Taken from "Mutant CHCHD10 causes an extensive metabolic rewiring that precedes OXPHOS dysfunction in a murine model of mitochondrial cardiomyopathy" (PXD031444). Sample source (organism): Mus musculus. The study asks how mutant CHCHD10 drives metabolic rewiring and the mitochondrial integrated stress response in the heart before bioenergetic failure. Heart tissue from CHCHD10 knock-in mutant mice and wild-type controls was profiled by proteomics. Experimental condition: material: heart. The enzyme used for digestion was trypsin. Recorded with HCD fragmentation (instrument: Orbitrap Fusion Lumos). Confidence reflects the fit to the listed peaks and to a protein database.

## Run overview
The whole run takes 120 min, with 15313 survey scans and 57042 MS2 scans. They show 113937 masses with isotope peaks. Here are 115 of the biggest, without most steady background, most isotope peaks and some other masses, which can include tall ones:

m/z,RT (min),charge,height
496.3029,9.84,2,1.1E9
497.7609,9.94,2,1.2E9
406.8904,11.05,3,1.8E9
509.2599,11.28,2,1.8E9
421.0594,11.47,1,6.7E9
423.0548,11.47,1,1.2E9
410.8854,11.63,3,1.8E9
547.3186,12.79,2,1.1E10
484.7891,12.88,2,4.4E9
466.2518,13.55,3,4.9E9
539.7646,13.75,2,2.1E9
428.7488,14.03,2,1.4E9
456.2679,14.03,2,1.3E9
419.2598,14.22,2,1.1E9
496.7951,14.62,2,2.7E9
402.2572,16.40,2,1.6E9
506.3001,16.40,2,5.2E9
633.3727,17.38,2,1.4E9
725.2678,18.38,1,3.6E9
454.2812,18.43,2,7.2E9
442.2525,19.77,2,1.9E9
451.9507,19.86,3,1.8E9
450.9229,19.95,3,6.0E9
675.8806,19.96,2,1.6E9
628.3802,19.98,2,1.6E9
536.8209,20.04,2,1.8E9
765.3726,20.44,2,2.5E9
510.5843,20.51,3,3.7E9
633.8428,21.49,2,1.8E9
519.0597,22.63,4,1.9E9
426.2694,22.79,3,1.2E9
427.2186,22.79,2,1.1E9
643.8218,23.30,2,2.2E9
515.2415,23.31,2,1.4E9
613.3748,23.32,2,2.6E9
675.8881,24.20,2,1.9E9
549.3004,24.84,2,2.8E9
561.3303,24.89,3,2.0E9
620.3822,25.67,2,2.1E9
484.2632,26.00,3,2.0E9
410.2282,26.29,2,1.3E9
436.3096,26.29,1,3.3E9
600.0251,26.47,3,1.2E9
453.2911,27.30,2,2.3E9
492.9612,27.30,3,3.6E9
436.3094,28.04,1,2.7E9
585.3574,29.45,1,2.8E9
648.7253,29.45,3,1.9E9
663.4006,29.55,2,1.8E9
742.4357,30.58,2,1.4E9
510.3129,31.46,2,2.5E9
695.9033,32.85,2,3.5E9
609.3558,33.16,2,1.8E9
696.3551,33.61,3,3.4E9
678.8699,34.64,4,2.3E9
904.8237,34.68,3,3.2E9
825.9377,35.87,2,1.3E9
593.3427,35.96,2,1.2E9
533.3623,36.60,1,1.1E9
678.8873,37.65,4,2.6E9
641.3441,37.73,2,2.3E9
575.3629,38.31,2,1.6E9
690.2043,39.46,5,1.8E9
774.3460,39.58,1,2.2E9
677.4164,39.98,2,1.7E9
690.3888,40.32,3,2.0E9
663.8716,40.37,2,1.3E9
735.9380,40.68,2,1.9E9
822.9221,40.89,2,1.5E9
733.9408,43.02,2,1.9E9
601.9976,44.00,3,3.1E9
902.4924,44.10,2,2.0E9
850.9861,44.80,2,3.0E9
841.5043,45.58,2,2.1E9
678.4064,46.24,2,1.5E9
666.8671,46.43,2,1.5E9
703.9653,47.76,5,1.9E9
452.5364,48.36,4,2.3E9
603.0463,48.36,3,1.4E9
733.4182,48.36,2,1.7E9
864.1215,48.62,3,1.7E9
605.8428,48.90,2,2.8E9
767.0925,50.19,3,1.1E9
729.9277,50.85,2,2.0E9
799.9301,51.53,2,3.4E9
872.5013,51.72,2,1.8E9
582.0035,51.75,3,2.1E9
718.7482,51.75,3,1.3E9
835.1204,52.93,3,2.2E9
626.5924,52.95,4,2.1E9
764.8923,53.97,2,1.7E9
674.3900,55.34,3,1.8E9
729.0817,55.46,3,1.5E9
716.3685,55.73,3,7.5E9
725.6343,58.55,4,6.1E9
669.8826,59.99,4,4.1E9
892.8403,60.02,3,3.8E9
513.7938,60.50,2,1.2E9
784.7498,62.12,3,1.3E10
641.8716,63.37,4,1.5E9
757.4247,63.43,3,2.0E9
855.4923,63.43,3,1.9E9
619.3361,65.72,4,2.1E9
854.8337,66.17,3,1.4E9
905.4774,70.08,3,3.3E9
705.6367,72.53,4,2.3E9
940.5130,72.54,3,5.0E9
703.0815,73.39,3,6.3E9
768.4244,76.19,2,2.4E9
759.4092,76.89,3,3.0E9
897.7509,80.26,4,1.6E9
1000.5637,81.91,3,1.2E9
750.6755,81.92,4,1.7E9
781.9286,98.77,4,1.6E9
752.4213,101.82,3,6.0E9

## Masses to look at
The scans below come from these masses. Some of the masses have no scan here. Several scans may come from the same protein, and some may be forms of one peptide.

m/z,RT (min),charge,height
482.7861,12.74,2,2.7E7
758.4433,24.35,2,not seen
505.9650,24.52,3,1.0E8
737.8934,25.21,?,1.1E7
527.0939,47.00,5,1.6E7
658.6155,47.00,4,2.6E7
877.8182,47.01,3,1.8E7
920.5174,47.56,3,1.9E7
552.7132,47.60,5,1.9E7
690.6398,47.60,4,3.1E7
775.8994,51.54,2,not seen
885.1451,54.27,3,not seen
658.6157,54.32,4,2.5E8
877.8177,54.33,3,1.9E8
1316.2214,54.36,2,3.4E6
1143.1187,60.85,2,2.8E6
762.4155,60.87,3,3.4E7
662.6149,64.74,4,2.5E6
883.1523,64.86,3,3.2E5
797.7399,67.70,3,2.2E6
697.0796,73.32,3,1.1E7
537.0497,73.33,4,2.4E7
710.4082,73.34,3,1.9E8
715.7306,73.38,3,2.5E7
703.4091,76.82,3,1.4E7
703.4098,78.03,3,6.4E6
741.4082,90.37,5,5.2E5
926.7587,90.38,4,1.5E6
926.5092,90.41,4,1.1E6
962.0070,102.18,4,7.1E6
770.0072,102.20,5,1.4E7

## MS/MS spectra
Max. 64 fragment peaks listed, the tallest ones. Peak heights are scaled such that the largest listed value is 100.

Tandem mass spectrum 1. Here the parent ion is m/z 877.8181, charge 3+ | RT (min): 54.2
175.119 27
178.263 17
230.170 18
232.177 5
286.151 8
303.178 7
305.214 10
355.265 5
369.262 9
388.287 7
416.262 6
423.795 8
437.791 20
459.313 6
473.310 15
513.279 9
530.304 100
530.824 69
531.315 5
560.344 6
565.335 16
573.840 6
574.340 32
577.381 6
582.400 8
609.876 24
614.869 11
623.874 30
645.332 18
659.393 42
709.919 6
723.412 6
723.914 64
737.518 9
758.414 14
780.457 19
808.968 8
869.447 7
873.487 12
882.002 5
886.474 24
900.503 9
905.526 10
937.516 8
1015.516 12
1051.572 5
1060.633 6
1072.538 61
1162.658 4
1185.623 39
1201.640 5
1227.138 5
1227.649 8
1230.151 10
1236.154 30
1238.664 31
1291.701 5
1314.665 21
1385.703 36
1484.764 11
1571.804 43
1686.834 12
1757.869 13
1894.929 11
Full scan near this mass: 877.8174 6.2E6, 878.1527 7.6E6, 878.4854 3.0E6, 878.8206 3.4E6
Fragment assignments: 175.12 y1 | 286.15 y2-NH3 | 303.18 y2 | 305.21 tag ion | 369.26 b1++ | 416.26 y3 | 437.79 b2++ | 473.31 b3++ | 513.28 y4-NH3 | 530.30 y4 | 530.82 b4++ | 565.34 b5-H2O++ | 574.34 b5++ | 614.87 b6-H2O++ | 623.87 b6++ | 645.33 y5 | 659.39 b7++ | 723.91 b8++ | 737.52 b1 | 758.41 y6 | 780.46 b9++ | 808.97 b10++ | 869.45 y7-NH3 | 873.49 b11++ | 886.47 y7 | 937.52 b12++ | 1015.52 y8 | 1051.57 b14++ | 1060.63 b4 | 1072.54 y9 | 1185.62 y10 | 1314.67 y11 | 1385.70 y12 | 1484.76 y13 | 1571.80 y14 | 1686.83 y15 | 1757.87 y16 | 1894.93 y17
Suggested sequence: [TMTpro]-K[TMTpro]HADSVAELGEQIDNLQR
Reliability: almost certain
Not ruled out: none in contention
From: Myosin-6 (Myh6, Q02566) (or a close relative)

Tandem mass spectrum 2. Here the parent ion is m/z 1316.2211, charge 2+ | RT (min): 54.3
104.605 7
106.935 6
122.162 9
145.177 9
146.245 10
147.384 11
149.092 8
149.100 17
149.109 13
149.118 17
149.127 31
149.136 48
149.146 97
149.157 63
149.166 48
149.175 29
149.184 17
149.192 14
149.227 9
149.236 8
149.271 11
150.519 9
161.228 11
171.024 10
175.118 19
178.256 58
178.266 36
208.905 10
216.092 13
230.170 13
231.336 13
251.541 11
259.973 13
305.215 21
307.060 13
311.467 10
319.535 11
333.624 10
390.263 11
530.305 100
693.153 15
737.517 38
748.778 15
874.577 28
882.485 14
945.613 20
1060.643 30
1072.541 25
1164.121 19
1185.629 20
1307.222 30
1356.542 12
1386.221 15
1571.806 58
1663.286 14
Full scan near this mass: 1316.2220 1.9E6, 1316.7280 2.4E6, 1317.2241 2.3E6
Same neutral mass as scan 1, at another charge and at about the same time. Recurring here: scan 1's b1, b4, y1, y4, y9, y10 and y14.
Fragment assignments: 175.12 y1 | 305.22 tag ion | 530.31 y4 | 737.52 b1 | 874.58 b2 | 945.61 b3 | 1060.64 b4 | 1072.54 y9 | 1185.63 y10 | 1307.22 parent-H2O++ | 1571.81 y14
Suggested sequence: [TMTpro]-K[TMTpro]HADSVAELGEQIDNLQR
Reliability: highly likely
Not ruled out: none in contention
From: Myosin-6 (Myh6, Q02566) (or a close relative)

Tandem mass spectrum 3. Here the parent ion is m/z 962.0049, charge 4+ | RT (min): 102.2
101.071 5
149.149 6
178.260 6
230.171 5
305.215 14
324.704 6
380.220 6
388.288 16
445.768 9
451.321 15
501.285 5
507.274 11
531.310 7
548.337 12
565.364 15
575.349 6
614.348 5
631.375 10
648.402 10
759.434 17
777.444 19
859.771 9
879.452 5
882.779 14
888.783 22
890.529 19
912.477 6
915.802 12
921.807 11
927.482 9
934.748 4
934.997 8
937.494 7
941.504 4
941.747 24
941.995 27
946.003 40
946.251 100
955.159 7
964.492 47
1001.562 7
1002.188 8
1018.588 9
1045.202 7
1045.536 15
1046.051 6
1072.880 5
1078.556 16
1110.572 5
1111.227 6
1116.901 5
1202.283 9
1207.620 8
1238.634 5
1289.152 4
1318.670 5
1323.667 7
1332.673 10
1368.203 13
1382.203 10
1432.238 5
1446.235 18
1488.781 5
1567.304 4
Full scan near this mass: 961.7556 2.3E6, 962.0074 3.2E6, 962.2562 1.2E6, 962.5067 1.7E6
Fragment assignments: 101.07 immonium Q | 305.22 tag ion | 451.32 y1 | 507.27 b2 | 548.34 y2-NH3 | 565.36 y2 | 648.40 y3-CH4SO | 777.44 y4-CH4SO | 859.77 b21+++ | 888.78 b22+++ | 890.53 y5-CH4SO | 921.81 b23+++ | 937.49 y5-NH3 | 946.00 parent-CH4SO++++ | 946.25 parent-CH4SO++++ M+1 | 964.49 b24+++ | 1002.19 b25+++ | 1018.59 y6-CH4SO | 1045.20 b26+++ | 1045.54 b26+++ M+1 | 1046.05 b15++ | 1110.57 b16++ | 1238.63 b20++ | 1289.15 b21++ | 1323.67 b22-H2O++ | 1332.67 b22++ | 1382.20 b23++ | 1446.24 b24++ | 1567.30 b26++
Suggested sequence: [TMTpro]-SDLSRELEEISERLEEAGGATSVQIEM[Oxidation]NK[TMTpro]
Reliability: highly likely
Not ruled out: none in contention
From: Myosin-6 (Myh6, Q02566) (or a close relative)

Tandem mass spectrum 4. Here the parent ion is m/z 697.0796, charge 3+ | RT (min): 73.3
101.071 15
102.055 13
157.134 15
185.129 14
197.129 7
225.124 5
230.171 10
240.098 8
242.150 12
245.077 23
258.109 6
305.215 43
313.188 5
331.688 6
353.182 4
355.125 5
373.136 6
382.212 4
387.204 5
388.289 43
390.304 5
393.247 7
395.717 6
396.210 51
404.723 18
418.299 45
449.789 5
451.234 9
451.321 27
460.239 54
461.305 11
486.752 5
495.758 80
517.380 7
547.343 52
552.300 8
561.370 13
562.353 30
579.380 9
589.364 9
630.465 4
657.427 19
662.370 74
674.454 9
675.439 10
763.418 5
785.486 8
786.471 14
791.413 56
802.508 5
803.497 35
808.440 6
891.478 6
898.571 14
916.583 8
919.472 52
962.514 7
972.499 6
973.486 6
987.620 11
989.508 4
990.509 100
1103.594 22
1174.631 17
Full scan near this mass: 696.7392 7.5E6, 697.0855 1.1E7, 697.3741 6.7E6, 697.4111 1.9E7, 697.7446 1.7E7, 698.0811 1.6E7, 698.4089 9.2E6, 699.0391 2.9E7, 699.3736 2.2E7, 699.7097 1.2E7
Fragment assignments: none made
Suggested sequence: no peptide assigned

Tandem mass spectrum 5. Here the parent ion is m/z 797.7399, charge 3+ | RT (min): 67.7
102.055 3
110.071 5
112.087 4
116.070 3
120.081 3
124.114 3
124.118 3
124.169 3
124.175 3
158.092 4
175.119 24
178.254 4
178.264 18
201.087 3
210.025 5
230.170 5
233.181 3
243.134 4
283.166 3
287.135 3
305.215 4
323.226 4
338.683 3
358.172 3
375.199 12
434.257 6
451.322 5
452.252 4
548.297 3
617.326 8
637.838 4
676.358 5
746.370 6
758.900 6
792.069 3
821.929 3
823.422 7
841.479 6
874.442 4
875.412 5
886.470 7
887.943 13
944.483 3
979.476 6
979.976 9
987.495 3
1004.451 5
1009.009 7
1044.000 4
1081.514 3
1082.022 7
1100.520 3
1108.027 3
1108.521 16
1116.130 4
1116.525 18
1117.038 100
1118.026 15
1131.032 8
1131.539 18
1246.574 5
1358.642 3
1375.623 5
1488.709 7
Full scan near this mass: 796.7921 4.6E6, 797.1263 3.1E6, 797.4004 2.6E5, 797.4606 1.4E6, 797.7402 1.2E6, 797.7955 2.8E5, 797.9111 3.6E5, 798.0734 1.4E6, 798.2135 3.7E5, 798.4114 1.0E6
Fragment assignments: 102.06 immonium E | 112.09 immonium R-NH3 | 158.09 y1-NH3 | 175.12 y1 | 287.14 y2-NH3 | 305.22 tag ion | 358.17 y3-NH3 | 375.20 y3 | 434.26 b1 | 452.25 b5++ | 548.30 b2 | 617.33 y5 | 637.84 b8++ | 676.36 b3 | 746.37 y6 | 758.90 b10++ | 792.07 parent-NH3+++ | 823.42 b11++ | 875.41 y7 | 886.47 b5-NH3 | 887.94 b12++ | 944.48 b13++ | 979.48 y16++ | 979.98 y16++ M+1 | 1004.45 y8 | 1009.01 b14++ | 1100.52 y9-NH3 | 1246.57 y10 | 1375.62 y11 | 1488.71 y12
Suggested sequence: [TMTpro]-ENQARIEELEEELEAER
Reliability: almost certain
Not ruled out: none in contention
From: Myosin-6 (Myh6, Q02566)

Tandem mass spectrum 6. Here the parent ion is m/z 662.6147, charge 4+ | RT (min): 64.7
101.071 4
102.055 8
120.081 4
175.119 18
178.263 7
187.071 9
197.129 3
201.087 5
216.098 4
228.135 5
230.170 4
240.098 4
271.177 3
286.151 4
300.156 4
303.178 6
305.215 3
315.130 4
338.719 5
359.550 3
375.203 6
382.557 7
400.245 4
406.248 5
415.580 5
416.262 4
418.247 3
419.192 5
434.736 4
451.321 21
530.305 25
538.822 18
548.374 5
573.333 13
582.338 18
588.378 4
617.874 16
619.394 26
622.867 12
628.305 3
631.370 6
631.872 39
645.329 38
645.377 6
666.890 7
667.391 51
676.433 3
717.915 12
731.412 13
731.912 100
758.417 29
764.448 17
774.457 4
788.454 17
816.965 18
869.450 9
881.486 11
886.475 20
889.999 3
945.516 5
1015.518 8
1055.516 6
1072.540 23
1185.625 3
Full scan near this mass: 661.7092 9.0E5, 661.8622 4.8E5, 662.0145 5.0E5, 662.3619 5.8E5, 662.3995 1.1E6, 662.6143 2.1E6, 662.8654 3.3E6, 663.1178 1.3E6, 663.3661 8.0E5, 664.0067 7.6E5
Against scan 1, the neutral mass is about 16.00 Da heavier. Shared peaks include that scan's y3, y4, y5, y6, y7, y8, y9 and y10. Moved by the same mass, divided by the ion's charge: scan 1's b4++ to 538.82, b5++ to 582.34, b6++ to 631.87, b7++ to 667.39, b8++ to 731.91.
Fragment assignments: 101.07 immonium Q | 102.06 immonium E | 175.12 y1 | 187.07 internal-AD | 201.09 internal-AE | 228.14 internal-NL | 286.15 y2-NH3 | 300.16 internal-VAE | 303.18 y2 | 305.22 tag ion | 315.13 internal-GEQ | 359.55 b4+++ | 416.26 y3 | 434.74 y7-H2O++ | 530.31 y4 | 538.82 b4++ | 573.33 b5-H2O++ | 582.34 b5++ | 622.87 b6-H2O++ | 628.31 y5-NH3 | 631.87 b6++ | 645.33 y5 | 667.39 b7++ | 731.91 b8++ | 758.42 y6 | 788.45 b9++ | 816.97 b10++ | 869.45 y7-NH3 | 881.49 b11++ | 886.48 y7 | 945.52 b12++ | 1015.52 y8 | 1055.52 y9-NH3 | 1072.54 y9 | 1185.63 y10
Suggested sequence: [TMTpro]-K[TMTpro]H[Oxidation]ADSVAELGEQIDNLQR
Reliability: more likely than not
Not ruled out: none in contention
From: Myosin-6 (Myh6, Q02566) (or a close relative), if the peptide is right

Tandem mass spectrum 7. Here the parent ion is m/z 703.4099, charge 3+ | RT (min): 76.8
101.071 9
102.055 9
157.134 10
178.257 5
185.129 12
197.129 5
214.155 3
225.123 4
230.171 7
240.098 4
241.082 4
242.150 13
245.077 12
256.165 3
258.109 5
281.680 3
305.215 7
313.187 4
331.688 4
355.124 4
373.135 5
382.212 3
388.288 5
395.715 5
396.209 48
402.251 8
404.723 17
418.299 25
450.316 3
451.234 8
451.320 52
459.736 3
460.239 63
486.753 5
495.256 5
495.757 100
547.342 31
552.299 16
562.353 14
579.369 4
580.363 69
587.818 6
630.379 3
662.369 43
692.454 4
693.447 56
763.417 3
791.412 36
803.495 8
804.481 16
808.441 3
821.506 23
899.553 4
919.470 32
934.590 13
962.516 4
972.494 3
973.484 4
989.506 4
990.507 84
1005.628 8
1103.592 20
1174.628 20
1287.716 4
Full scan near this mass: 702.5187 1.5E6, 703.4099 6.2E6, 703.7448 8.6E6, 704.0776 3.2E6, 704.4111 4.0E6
Fragment assignments: 101.07 immonium Q | 102.06 immonium E | 157.13 internal-AL-CO | 185.13 internal-AL | 214.16 internal-LQ-CO | 240.10 internal-EQ-H2O | 242.15 internal-LQ | 245.08 internal-ED | 256.17 internal-ALA | 258.11 internal-EQ | 305.22 tag ion | 313.19 internal-QAL | 355.12 internal-DEQ-H2O | 373.14 internal-DEQ | 418.30 b1 | 451.32 y1 | 547.34 b2 | 562.35 y2-H2O | 580.36 y2 | 662.37 b3 | 693.45 y3 | 763.42 a4 | 791.41 b4 | 803.50 y4-H2O | 804.48 y4-NH3 | 821.51 y4 | 919.47 b5 | 934.59 y5 | 962.52 a6 | 972.49 b6-H2O | 973.48 b6-NH3 | 990.51 b6 | 1005.63 y6 | 1103.59 b7 | 1174.63 b8 | 1287.72 b9
Suggested sequence: [TMTpro]-IEDEQALALQLQ[Deamidated]K[TMTpro]
Reliability: almost certain
Not ruled out: none in contention
From: Myosin-6 (Myh6, Q02566)

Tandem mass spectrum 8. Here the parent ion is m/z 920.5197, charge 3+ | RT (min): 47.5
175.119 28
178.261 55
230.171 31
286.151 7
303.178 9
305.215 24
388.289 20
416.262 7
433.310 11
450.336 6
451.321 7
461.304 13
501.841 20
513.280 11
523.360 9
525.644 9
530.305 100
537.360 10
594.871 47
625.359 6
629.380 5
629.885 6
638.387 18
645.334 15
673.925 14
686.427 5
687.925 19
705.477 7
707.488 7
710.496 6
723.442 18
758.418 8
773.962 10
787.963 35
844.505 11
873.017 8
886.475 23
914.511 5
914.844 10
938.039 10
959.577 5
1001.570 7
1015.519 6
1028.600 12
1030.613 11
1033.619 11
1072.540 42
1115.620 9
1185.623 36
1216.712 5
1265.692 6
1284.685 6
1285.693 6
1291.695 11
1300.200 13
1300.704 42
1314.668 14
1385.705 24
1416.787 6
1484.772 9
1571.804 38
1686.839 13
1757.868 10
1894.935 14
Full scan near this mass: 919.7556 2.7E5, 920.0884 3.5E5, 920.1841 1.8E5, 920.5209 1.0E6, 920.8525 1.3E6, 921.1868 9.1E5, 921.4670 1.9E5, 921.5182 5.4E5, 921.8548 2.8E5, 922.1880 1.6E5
Compared with scan 1, this peptide measures about 128.10 Da heavier. Shared peaks include that scan's y10, y11, y12, y13, y14, y15, y16 and y17. Moved by the same mass, divided by the ion's charge: scan 1's b2++ to 501.84 (b3++ here), b3++ to 537.36 (b4++ here), b4++ to 594.87 (b5++ here), b5++ to 638.39 (b6++ here), b6++ to 687.93 (b7++ here).
Fragment assignments: 175.12 y1 | 286.15 y2-NH3 | 303.18 y2 | 305.22 tag ion | 416.26 y3 | 433.31 b1 | 501.84 b3++ | 513.28 y4-NH3 | 530.31 y4 | 537.36 b4++ | 594.87 b5++ | 629.38 b6-H2O++ | 629.89 b6-H2O++ M+1 | 638.39 b6++ | 645.33 y5 | 687.93 b7++ | 723.44 b8++ | 758.42 y6 | 787.96 b9++ | 844.51 b10++ | 873.02 b11++ | 886.48 y7 | 914.51 parent-H2O+++ | 914.84 parent-NH3+++ | 1001.57 b13++ | 1015.52 y8 | 1072.54 y9 | 1115.62 b15++ | 1185.62 y10 | 1314.67 y11 | 1385.71 y12 | 1484.77 y13 | 1571.80 y14 | 1686.84 y15 | 1757.87 y16 | 1894.94 y17
Suggested sequence: [TMTpro]-KK[TMTpro]HADSVAELGEQIDNLQR
Reliability: almost certain
Not ruled out: none in contention
From: Myosin-6 (Myh6, Q02566) (or a close relative)

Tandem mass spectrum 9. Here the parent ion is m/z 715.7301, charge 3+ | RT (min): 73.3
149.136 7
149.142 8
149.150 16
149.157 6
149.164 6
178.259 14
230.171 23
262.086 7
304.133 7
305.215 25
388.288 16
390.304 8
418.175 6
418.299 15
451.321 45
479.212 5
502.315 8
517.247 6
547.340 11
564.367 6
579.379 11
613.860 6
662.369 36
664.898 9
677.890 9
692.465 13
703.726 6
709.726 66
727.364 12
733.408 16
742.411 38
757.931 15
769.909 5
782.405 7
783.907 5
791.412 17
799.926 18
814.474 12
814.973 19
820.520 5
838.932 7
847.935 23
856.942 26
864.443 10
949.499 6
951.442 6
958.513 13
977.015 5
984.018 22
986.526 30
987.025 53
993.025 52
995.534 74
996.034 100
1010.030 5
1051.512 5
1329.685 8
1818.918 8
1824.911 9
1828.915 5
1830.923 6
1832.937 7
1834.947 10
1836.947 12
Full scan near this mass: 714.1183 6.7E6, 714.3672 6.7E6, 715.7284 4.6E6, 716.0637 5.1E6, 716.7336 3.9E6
Fragment assignments: none made
Suggested sequence: not identified

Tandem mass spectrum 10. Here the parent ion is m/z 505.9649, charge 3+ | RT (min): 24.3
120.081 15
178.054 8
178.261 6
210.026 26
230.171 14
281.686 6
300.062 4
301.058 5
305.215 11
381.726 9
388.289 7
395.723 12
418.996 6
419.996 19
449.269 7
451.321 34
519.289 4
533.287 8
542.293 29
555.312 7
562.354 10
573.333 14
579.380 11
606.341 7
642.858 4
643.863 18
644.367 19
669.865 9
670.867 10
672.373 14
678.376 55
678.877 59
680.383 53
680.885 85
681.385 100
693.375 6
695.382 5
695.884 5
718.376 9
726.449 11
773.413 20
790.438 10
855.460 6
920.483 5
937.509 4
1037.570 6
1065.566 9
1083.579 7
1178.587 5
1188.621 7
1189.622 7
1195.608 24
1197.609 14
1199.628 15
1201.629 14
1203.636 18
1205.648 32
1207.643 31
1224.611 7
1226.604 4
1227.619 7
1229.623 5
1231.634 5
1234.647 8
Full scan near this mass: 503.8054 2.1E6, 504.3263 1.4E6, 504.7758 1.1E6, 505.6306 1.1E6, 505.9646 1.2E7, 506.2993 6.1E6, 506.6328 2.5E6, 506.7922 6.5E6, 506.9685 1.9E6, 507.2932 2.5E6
Fragment assignments: 120.08 immonium F | 305.22 tag ion | 395.72 b4++ | 451.32 y1 | 519.29 y6-H2O++ | 533.29 b6++ | 573.33 b2-NH3 | 579.38 y2 | 644.37 b3-NH3 | 726.45 y3 | 773.41 b4-NH3 | 790.44 b4 | 920.48 b5-NH3 | 937.51 b5 | 1037.57 y6-H2O | 1065.57 b6
Suggested sequence: [TMTpro]-REAEFQK[TMTpro]
Reliability: highly likely
Not ruled out: none in contention
From: Myosin-6 (Myh6, Q02566) (or a close relative)

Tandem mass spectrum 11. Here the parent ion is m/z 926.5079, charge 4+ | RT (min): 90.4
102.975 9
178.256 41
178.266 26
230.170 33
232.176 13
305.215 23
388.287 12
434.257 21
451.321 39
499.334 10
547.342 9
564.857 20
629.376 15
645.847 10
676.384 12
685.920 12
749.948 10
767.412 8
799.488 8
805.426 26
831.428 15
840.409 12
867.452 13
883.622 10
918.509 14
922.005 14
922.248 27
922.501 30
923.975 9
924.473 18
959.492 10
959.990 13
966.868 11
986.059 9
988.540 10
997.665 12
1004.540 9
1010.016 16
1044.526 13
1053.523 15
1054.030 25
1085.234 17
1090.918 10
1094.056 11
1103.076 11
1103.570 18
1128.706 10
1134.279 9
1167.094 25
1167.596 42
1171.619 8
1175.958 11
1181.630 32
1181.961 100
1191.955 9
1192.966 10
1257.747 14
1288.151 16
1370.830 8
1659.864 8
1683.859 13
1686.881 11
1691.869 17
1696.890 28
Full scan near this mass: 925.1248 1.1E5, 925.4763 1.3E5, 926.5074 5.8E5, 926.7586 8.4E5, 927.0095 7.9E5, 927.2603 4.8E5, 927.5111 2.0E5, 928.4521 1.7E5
Fragment assignments: 305.22 tag ion | 434.26 b1 | 451.32 y1 | 499.33 y3++ | 547.34 b2 | 564.86 y4++ | 629.38 y5++ | 645.85 b8++ | 676.38 b3 | 685.92 y6++ | 749.95 y7++ | 767.41 y16+++ | 799.49 y8++ | 805.43 b4 | 831.43 b11++ | 883.62 y2 | 918.51 b5 | 922.01 parent-H2O++++ | 922.25 parent-NH3++++ | 922.50 parent-NH3++++ M+1 | 923.98 b14++ | 924.47 b14++ M+1 | 959.49 b15++ | 959.99 b15++ M+1 | 966.87 y21+++ | 986.06 y13++ | 997.67 y3 | 1010.02 b16++ | 1044.53 b17-H2O++ | 1053.52 b17++ | 1054.03 b17++ M+1 | 1094.06 b18-H2O++ | 1128.71 y4 | 1167.09 b19++ | 1167.60 b19++ M+1 | 1257.75 y5 | 1288.15 b21++ | 1370.83 y6
Suggested sequence: [TMTpro]-ELEEISERLEEAGGATSVQIEMNK[TMTpro]K[TMTpro]
Reliability: almost certain
Not ruled out: none in contention
From: Myosin-6 (Myh6, Q02566) (or a close relative)

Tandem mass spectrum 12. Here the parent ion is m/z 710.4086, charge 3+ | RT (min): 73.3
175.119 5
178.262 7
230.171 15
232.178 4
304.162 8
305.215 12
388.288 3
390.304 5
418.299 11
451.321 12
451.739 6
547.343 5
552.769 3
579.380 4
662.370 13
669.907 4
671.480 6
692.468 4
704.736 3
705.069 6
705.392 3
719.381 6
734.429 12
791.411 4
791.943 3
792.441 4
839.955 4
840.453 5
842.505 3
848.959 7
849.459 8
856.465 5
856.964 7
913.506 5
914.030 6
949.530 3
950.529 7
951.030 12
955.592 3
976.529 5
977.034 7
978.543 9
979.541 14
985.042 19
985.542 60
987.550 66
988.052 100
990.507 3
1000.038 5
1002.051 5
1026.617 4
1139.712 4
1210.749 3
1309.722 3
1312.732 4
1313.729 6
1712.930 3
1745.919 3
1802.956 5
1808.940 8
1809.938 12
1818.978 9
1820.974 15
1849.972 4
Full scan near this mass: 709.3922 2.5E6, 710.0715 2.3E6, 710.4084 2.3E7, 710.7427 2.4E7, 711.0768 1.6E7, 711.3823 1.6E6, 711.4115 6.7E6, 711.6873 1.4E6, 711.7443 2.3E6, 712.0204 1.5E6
Fragment assignments: none made
Suggested sequence: no peptide assigned

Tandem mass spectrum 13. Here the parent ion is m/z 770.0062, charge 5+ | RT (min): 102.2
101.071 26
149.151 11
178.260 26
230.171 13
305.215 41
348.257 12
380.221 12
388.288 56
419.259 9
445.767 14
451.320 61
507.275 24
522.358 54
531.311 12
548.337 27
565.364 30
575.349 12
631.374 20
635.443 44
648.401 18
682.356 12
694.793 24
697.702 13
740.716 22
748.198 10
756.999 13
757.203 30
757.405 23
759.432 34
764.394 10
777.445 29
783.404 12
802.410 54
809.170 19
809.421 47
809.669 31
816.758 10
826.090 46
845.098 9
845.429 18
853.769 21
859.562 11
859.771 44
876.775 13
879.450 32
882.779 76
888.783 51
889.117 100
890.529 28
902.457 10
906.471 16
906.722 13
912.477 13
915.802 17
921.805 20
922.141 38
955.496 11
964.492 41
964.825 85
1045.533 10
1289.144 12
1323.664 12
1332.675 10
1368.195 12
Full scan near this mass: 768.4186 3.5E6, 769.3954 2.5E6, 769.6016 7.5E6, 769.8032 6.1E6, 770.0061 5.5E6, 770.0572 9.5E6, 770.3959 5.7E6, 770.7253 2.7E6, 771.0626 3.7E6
Fragment assignments: 101.07 immonium Q | 305.22 tag ion | 451.32 y1 | 507.28 b2 | 548.34 y2-NH3 | 565.36 y2 | 648.40 y3-CH4SO | 682.36 b9++ | 697.70 b15+++ | 740.72 b16+++ | 757.00 parent-CH4SO^5 | 757.20 parent-CH4SO^5 M+1 | 757.41 parent-CH4SO^5 M+2 | 764.39 b17+++ | 777.45 y4-CH4SO | 783.40 b18+++ | 802.41 b19+++ | 826.09 b20+++ | 859.77 b21+++ | 888.78 b22+++ | 889.12 b22+++ M+1 | 890.53 y5-CH4SO | 921.81 b23+++ | 922.14 b23+++ M+1 | 964.49 b24+++ | 964.83 b24+++ M+1 | 1289.14 b21++ | 1323.66 b22-H2O++ | 1332.68 b22++
Suggested sequence: [TMTpro]-SDLSRELEEISERLEEAGGATSVQIEM[Oxidation]NK[TMTpro] with an M+1 precursor
Reliability: almost certain
Not ruled out: none in contention
From: Myosin-6 (Myh6, Q02566) (or a close relative)

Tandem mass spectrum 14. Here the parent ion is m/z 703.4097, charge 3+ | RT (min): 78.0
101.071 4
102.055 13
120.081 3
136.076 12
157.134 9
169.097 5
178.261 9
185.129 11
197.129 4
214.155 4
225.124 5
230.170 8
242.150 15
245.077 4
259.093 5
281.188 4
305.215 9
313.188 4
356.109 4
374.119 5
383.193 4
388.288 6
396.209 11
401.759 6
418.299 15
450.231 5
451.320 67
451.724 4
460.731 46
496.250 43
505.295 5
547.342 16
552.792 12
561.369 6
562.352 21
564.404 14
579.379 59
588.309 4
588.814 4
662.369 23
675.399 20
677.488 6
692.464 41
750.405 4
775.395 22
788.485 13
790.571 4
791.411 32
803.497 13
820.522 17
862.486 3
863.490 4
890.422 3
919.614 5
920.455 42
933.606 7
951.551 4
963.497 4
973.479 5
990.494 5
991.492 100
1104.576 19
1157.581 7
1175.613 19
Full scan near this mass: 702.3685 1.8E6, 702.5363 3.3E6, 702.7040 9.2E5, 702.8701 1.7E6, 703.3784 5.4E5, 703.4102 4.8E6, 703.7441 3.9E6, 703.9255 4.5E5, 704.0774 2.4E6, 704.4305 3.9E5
The same precursor as scan 7. A modification may sit on another residue here, which would move the fragments between the two sites. Shared peaks include scan 7's b1, b2, b3, b4 and y1.
Fragment assignments: 101.07 immonium Q | 102.06 immonium E | 157.13 internal-AL-CO | 185.13 internal-AL | 214.16 internal-LQ-CO | 242.15 internal-LQ | 245.08 internal-ED | 259.09 internal-EQ[Deamidated] | 305.22 tag ion | 313.19 internal-ALQ | 356.11 internal-EDE-H2O | 374.12 internal-EDE | 418.30 b1 | 451.32 y1 | 547.34 b2 | 561.37 y2-H2O | 562.35 y2-NH3 | 579.38 y2 | 662.37 b3 | 692.46 y3 | 791.41 b4 | 803.50 y4-NH3 | 820.52 y4 | 920.46 b5 | 933.61 y5 | 963.50 a6 | 973.48 b6-H2O | 991.49 b6 | 1104.58 b7 | 1175.61 b8
Suggested sequence: [TMTpro]-IEDEQ[Deamidated]ALALQLQK[TMTpro]
Reliability: almost certain
Not ruled out: none in contention
From: Myosin-6 (Myh6, Q02566)

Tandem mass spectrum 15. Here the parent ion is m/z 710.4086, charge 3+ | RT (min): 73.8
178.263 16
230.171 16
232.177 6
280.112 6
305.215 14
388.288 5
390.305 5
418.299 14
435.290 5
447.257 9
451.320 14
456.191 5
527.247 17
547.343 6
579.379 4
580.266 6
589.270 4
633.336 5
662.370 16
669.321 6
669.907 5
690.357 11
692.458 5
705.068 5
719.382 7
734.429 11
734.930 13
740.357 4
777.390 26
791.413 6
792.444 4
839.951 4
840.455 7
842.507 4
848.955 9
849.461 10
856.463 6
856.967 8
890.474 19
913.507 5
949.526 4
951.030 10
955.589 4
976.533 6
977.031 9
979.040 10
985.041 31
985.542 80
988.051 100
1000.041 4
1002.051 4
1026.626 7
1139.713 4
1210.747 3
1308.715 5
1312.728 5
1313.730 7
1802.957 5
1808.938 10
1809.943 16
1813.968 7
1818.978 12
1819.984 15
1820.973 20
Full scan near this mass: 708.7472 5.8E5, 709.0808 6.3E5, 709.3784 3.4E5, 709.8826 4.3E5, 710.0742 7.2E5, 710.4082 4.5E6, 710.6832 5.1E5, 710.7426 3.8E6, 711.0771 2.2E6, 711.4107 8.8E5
Fragment assignments: none made
Suggested sequence: unassigned

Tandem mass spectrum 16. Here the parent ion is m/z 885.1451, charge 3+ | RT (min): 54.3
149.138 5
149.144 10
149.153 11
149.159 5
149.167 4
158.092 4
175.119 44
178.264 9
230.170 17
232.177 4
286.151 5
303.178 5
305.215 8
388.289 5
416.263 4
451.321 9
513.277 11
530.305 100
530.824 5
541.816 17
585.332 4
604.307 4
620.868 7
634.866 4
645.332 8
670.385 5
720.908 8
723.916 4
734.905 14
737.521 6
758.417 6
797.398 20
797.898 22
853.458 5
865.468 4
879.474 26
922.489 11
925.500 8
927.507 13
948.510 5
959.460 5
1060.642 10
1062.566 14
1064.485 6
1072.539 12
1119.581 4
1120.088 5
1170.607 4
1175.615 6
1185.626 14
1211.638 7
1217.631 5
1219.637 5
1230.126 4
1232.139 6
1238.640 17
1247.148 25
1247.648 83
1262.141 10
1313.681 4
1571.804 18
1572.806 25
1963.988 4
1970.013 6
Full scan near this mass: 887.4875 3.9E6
Compared with scan 1, the neutral mass is about 21.98 Da heavier. Recurring here: that scan's y2, y3, y4, y5, y6, y9, y10 and y14. Shifted by that mass, divided by the ion's charge: that scan's b4++ to 541.82, b5++ to 585.33, b6++ to 634.87, b7++ to 670.39, b8++ to 734.91.
Fragment assignments: 158.09 y1-NH3 | 175.12 y1 | 286.15 y2-NH3 | 303.18 y2 | 305.22 tag ion | 416.26 y3 | 513.28 y4-NH3 | 530.31 y4 | 541.82 b4++ | 585.33 b5++ | 634.87 b6++ | 645.33 y5 | 670.39 b7++ | 734.91 b8++ | 737.52 b1 | 758.42 y6 | 879.47 parent-NH3+++ | 948.51 b12++ | 1062.57 b14++ | 1072.54 y9 | 1119.58 b15++ | 1120.09 b15++ M+1 | 1185.63 y10 | 1571.80 y14 | 1572.81 y14 M+1
Suggested sequence: [TMTpro]-K[TMTpro]HADSVAELGEQIDNLQR with a sodium ion in place of a proton (+21.982 Da) (unlocalised)
Reliability: highly likely
Not ruled out: none in contention
From: Myosin-6 (Myh6, Q02566) (or a close relative)

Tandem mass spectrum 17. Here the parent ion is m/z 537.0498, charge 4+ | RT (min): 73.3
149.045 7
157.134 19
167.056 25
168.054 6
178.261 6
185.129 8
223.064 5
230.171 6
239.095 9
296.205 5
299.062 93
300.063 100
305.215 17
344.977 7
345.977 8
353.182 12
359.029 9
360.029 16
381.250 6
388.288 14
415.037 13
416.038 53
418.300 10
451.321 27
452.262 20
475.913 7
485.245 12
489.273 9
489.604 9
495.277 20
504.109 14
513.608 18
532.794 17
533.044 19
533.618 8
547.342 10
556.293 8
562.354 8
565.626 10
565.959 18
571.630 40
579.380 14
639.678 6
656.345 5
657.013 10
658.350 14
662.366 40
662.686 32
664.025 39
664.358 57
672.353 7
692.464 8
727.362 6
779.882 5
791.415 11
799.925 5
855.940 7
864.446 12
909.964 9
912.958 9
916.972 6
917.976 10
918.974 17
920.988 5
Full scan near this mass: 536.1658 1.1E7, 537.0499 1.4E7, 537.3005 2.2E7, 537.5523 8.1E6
Relative to scan 7, the neutral mass is about 36.96 Da heavier. Recurring here: that scan's b1, b2, b3 and y1.
Fragment assignments: 305.22 tag ion | 418.30 b1 | 451.32 y1 | 532.79 parent-NH3++++ | 533.04 parent-NH3++++ M+1 | 547.34 b2 | 562.35 y2-NH3 | 579.38 y2 | 662.37 b3 | 692.46 y3 | 791.42 y11-NH3++ | 799.93 y11++ | 855.94 y12-NH3++ | 864.45 y12++
Suggested sequence: [TMTpro]-IEDEQALALQLQK[TMTpro] with a calcium ion in place of two protons (+37.947 Da) (unlocalised)
Reliability: highly likely
Not ruled out: none in contention
From: Myosin-6 (Myh6, Q02566)

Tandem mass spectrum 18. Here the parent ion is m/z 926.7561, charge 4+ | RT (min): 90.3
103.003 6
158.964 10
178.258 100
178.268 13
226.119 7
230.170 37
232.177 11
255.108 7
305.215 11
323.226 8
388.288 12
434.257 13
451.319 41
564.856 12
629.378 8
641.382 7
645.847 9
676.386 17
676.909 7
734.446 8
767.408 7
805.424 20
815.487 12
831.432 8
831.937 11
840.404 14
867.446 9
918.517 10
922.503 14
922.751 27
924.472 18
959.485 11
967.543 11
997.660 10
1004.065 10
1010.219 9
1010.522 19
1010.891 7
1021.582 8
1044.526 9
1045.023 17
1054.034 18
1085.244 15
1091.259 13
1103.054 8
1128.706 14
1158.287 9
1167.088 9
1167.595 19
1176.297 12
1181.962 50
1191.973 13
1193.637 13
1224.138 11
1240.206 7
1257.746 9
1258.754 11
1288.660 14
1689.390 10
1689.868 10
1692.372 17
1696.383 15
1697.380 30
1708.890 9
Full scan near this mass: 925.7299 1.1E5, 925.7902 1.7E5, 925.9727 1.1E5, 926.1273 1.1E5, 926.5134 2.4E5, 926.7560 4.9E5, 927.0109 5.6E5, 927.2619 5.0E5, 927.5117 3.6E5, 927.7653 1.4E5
Fragment assignments: none made
Suggested sequence: unidentified

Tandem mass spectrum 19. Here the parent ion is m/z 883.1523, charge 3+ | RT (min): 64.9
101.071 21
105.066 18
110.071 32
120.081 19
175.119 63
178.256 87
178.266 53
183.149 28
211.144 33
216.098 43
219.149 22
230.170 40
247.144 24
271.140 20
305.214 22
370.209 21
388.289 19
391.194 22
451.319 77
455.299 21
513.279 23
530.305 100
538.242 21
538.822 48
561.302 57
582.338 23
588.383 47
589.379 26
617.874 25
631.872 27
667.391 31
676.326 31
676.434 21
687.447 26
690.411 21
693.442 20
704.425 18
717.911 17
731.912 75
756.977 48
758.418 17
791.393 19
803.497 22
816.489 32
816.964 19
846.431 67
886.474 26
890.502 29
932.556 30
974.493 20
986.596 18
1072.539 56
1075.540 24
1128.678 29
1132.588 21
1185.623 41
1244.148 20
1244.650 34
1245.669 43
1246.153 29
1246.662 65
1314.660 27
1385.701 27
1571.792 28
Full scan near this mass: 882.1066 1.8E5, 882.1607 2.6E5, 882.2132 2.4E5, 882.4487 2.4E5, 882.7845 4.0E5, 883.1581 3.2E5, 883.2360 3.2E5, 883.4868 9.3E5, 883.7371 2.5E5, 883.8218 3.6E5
Relative to scan 1, this peptide measures about 16.00 Da heavier. Recurring here: scan 1's y4, y6, y7, y9, y10, y11, y12 and y14. Shifted by that mass, divided by the ion's charge: scan 1's b4++ to 538.82, b5++ to 582.34, b6++ to 631.87, b7++ to 667.39, b8++ to 731.91.
Fragment assignments: 101.07 immonium Q | 110.07 immonium H | 175.12 y1 | 305.21 tag ion | 513.28 y4-NH3 | 530.31 y4 | 538.82 b4++ | 582.34 b5++ | 631.87 b6++ | 667.39 b7++ | 731.91 b8++ | 758.42 y6 | 816.96 b10++ | 886.47 y7 | 1072.54 y9 | 1185.62 y10 | 1314.66 y11 | 1385.70 y12 | 1571.79 y14
Suggested sequence: [TMTpro]-K[TMTpro]H[Oxidation]ADSVAELGEQIDNLQR
Reliability: more likely than not
Not ruled out: none in contention
From: Myosin-6 (Myh6, Q02566) (or a close relative), if the peptide is right

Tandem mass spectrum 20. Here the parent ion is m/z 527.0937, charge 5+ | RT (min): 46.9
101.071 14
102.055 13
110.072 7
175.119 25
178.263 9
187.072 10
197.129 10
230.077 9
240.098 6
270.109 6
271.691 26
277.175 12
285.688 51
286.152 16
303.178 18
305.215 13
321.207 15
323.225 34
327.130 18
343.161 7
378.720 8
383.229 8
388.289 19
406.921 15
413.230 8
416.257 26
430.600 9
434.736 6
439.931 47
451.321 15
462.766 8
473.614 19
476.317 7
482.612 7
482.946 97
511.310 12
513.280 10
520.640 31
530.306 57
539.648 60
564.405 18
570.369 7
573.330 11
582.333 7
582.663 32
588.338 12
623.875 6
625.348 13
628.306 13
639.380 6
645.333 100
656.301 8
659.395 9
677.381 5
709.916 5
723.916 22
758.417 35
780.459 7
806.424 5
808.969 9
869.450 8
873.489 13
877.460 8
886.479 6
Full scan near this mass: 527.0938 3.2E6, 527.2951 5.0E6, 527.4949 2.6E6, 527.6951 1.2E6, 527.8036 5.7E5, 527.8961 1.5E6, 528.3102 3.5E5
Same neutral mass as scan 1, in a different charge state, but 7 min earlier. The peaks in common include scan 1's b10++, b11++, y1, y2, y4, y5, y6 and y7.
Fragment assignments: 101.07 immonium Q | 102.06 immonium E | 110.07 immonium H | 175.12 y1 | 187.07 internal-AD | 230.08 internal-DN | 286.15 y2-NH3 | 303.18 y2 | 305.22 tag ion | 343.16 internal-IDN | 383.23 b5+++ | 434.74 y7-H2O++ | 439.93 b7+++ | 482.95 b8+++ | 513.28 y4-NH3 | 520.64 b9+++ | 530.31 y4 | 539.65 b10+++ | 582.66 b11+++ | 623.88 b6++ | 625.35 b12+++ | 628.31 y5-NH3 | 645.33 y5 | 659.40 b7++ | 723.92 b8++ | 758.42 y6 | 780.46 b9++ | 808.97 b10++ | 869.45 y7-NH3 | 873.49 b11++ | 886.48 y7
Suggested sequence: [TMTpro]-K[TMTpro]HADSVAELGEQIDNLQR
Reliability: almost certain
Not ruled out: none in contention
From: Myosin-6 (Myh6, Q02566) (or a close relative)

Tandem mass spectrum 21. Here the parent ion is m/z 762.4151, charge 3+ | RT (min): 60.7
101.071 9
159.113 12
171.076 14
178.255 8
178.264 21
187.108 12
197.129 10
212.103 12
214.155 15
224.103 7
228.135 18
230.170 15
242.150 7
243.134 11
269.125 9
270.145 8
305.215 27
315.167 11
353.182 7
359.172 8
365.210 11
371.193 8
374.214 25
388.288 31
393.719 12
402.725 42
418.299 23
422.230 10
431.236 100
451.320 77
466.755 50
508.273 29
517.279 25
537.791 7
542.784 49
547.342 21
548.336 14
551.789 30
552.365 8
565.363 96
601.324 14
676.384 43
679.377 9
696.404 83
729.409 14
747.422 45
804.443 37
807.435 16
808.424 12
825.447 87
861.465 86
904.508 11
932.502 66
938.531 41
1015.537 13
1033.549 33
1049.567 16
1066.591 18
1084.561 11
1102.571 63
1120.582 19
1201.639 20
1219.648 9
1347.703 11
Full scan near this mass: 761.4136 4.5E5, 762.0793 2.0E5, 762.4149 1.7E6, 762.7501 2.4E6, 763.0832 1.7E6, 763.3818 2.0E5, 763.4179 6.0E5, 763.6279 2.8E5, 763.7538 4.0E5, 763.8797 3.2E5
Fragment assignments: 101.07 immonium Q | 159.11 internal-SV-CO | 187.11 internal-SV | 214.16 internal-QI-CO | 228.14 internal-VQ | 242.15 internal-QI | 243.13 internal-IE | 305.22 tag ion | 315.17 internal-SVQ | 353.18 internal-QIE-H2O | 371.19 internal-QIE | 418.30 b1 | 451.32 y1 | 547.34 b2 | 548.34 y2-NH3 | 565.36 y2 | 676.38 b3 | 679.38 y3-NH3 | 696.40 y3 | 729.41 b4-H2O | 747.42 b4 | 804.44 b5 | 807.44 y4-H2O | 808.42 y4-NH3 | 825.45 y4 | 861.47 b6 | 904.51 a7 | 932.50 b7 | 938.53 y5 | 1015.54 b8-H2O | 1033.55 b8 | 1049.57 y6-NH3 | 1066.59 y6 | 1102.57 b9-H2O | 1120.58 b9 | 1201.64 b10-H2O | 1219.65 b10 | 1347.70 b11
Suggested sequence: [TMTpro]-LEEAGGATSVQIEMNK[TMTpro]
Reliability: almost certain
Not ruled out: none in contention
From: Myosin-6 (Myh6, Q02566) (or a close relative)

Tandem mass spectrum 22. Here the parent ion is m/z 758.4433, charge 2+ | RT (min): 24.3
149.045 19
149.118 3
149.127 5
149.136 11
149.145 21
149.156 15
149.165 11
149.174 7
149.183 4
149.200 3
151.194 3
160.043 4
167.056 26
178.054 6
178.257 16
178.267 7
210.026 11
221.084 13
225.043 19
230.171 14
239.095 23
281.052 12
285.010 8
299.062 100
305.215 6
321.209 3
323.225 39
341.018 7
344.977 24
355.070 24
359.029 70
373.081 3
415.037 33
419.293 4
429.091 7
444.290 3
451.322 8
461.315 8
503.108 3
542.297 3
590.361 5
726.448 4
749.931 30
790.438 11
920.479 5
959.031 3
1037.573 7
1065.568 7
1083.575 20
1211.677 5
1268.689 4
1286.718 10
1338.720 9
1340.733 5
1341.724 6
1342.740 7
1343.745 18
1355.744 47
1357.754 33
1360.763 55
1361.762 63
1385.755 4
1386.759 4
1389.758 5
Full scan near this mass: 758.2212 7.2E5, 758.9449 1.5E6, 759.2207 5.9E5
The same neutral mass as scan 10, at another charge and at about the same time. Recurring here: that scan's b4, b6, y1 and y3.
Fragment assignments: 305.22 tag ion | 451.32 y1 | 461.32 b1 | 590.36 b2 | 726.45 y3 | 749.93 parent-NH3++ | 790.44 b4 | 920.48 b5-NH3 | 1037.57 y6-H2O | 1065.57 b6
Suggested sequence: [TMTpro]-REAEFQK[TMTpro]
Reliability: more likely than not
Not ruled out: none in contention
From: Myosin-6 (Myh6, Q02566) (or a close relative), if the peptide is right

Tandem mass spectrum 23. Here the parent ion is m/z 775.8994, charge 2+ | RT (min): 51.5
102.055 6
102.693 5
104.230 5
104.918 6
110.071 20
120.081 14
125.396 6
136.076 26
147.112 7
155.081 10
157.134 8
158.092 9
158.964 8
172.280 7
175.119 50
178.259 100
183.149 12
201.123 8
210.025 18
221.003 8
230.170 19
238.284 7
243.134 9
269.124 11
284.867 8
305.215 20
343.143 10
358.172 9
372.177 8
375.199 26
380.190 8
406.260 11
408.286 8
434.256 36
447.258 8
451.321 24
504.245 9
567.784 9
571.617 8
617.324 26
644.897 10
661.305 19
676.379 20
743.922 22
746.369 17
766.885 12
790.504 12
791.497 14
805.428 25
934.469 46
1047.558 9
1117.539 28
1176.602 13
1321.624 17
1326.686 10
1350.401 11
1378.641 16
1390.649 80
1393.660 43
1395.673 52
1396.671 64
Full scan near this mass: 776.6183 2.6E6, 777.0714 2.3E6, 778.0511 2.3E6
Fragment assignments: 102.06 immonium E | 158.09 y1-NH3 | 175.12 y1 | 305.22 tag ion | 358.17 y3-NH3 | 372.18 internal-LEE | 375.20 y3 | 406.26 a1 | 434.26 b1 | 504.25 y4 | 617.32 y5 | 676.38 b3 | 746.37 y6 | 766.89 parent-H2O++ | 805.43 b4 | 934.47 b5 | 1047.56 b6 | 1117.54 y9 | 1176.60 b7
Suggested sequence: [TMTpro]-ELEEELEAER
Reliability: about even
Not ruled out: [TMTpro]-ELEEEIEAER (about even)
The sequence fits with Ile and with Leu.
From: Myosin-6 (Myh6, Q02566) (or a close relative)

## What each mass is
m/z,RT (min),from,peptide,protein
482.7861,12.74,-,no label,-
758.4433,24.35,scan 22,[TMTpro]-REAEFQK[TMTpro] (uncertain),"Myh6 (or a close relative), if the peptide is right"
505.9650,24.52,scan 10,[TMTpro]-REAEFQK[TMTpro],Myh6 (or a close relative)
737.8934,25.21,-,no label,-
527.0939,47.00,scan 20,[TMTpro]-K[TMTpro]HADSVAELGEQIDNLQR,Myh6 (or a close relative)
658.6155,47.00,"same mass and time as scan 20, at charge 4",[TMTpro]-K[TMTpro]HADSVAELGEQIDNLQR,Myh6 (or a close relative)
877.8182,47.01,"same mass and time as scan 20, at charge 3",[TMTpro]-K[TMTpro]HADSVAELGEQIDNLQR,Myh6 (or a close relative)
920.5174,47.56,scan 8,[TMTpro]-KK[TMTpro]HADSVAELGEQIDNLQR,Myh6 (or a close relative)
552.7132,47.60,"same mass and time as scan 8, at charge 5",[TMTpro]-KK[TMTpro]HADSVAELGEQIDNLQR,Myh6 (or a close relative)
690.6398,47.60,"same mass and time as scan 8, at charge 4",[TMTpro]-KK[TMTpro]HADSVAELGEQIDNLQR,Myh6 (or a close relative)
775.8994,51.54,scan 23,[TMTpro]-ELEEELEAER (I or L uncertain),Myh6 (or a close relative)
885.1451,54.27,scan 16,"[TMTpro]-K[TMTpro]HADSVAELGEQIDNLQR, carrying a sodium ion in place of a proton (+21.982 Da) at an undetermined site",Myh6 (or a close relative)
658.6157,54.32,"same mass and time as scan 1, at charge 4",[TMTpro]-K[TMTpro]HADSVAELGEQIDNLQR,Myh6 (or a close relative)
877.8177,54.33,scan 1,[TMTpro]-K[TMTpro]HADSVAELGEQIDNLQR,Myh6 (or a close relative)
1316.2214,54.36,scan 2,[TMTpro]-K[TMTpro]HADSVAELGEQIDNLQR,Myh6 (or a close relative)
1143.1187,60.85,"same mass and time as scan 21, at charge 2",[TMTpro]-LEEAGGATSVQIEMNK[TMTpro],Myh6 (or a close relative)
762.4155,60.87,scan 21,[TMTpro]-LEEAGGATSVQIEMNK[TMTpro],Myh6 (or a close relative)
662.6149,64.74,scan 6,[TMTpro]-K[TMTpro]H[Oxidation]ADSVAELGEQIDNLQR (uncertain),"Myh6 (or a close relative), if the peptide is right"
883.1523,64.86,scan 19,[TMTpro]-K[TMTpro]H[Oxidation]ADSVAELGEQIDNLQR (uncertain),"Myh6 (or a close relative), if the peptide is right"
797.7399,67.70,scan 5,[TMTpro]-ENQARIEELEEELEAER,Myh6
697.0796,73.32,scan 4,no label,-
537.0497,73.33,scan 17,"[TMTpro]-IEDEQALALQLQK[TMTpro], carrying a calcium ion in place of two protons (+37.947 Da) at an undetermined site",Myh6
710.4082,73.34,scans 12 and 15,no label,-
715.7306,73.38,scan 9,no label,-
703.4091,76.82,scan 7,[TMTpro]-IEDEQALALQLQ[Deamidated]K[TMTpro],Myh6
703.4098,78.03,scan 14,[TMTpro]-IEDEQ[Deamidated]ALALQLQK[TMTpro],Myh6
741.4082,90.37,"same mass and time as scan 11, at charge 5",[TMTpro]-ELEEISERLEEAGGATSVQIEMNK[TMTpro]K[TMTpro],Myh6 (or a close relative)
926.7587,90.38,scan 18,no label,-
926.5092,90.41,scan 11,[TMTpro]-ELEEISERLEEAGGATSVQIEMNK[TMTpro]K[TMTpro],Myh6 (or a close relative)
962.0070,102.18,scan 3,[TMTpro]-SDLSRELEEISERLEEAGGATSVQIEM[Oxidation]NK[TMTpro],Myh6 (or a close relative)
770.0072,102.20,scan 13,[TMTpro]-SDLSRELEEISERLEEAGGATSVQIEM[Oxidation]NK[TMTpro] with an M+1 precursor,Myh6 (or a close relative)

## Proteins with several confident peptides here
- Scans 1, 2, 3, 5, 7, 8, 10, 11, 13, 14, 16, 17, 20, 21 and 23: 9 peptides of Myosin-6 (Myh6, Q02566). These scans cover residues 1096-1108, 1112-1128, 1139-1175 and 1196-1214 of its 1938 residues. 7 of the peptides could also come from a close relative. Scans 6, 19 and 22 may belong here too.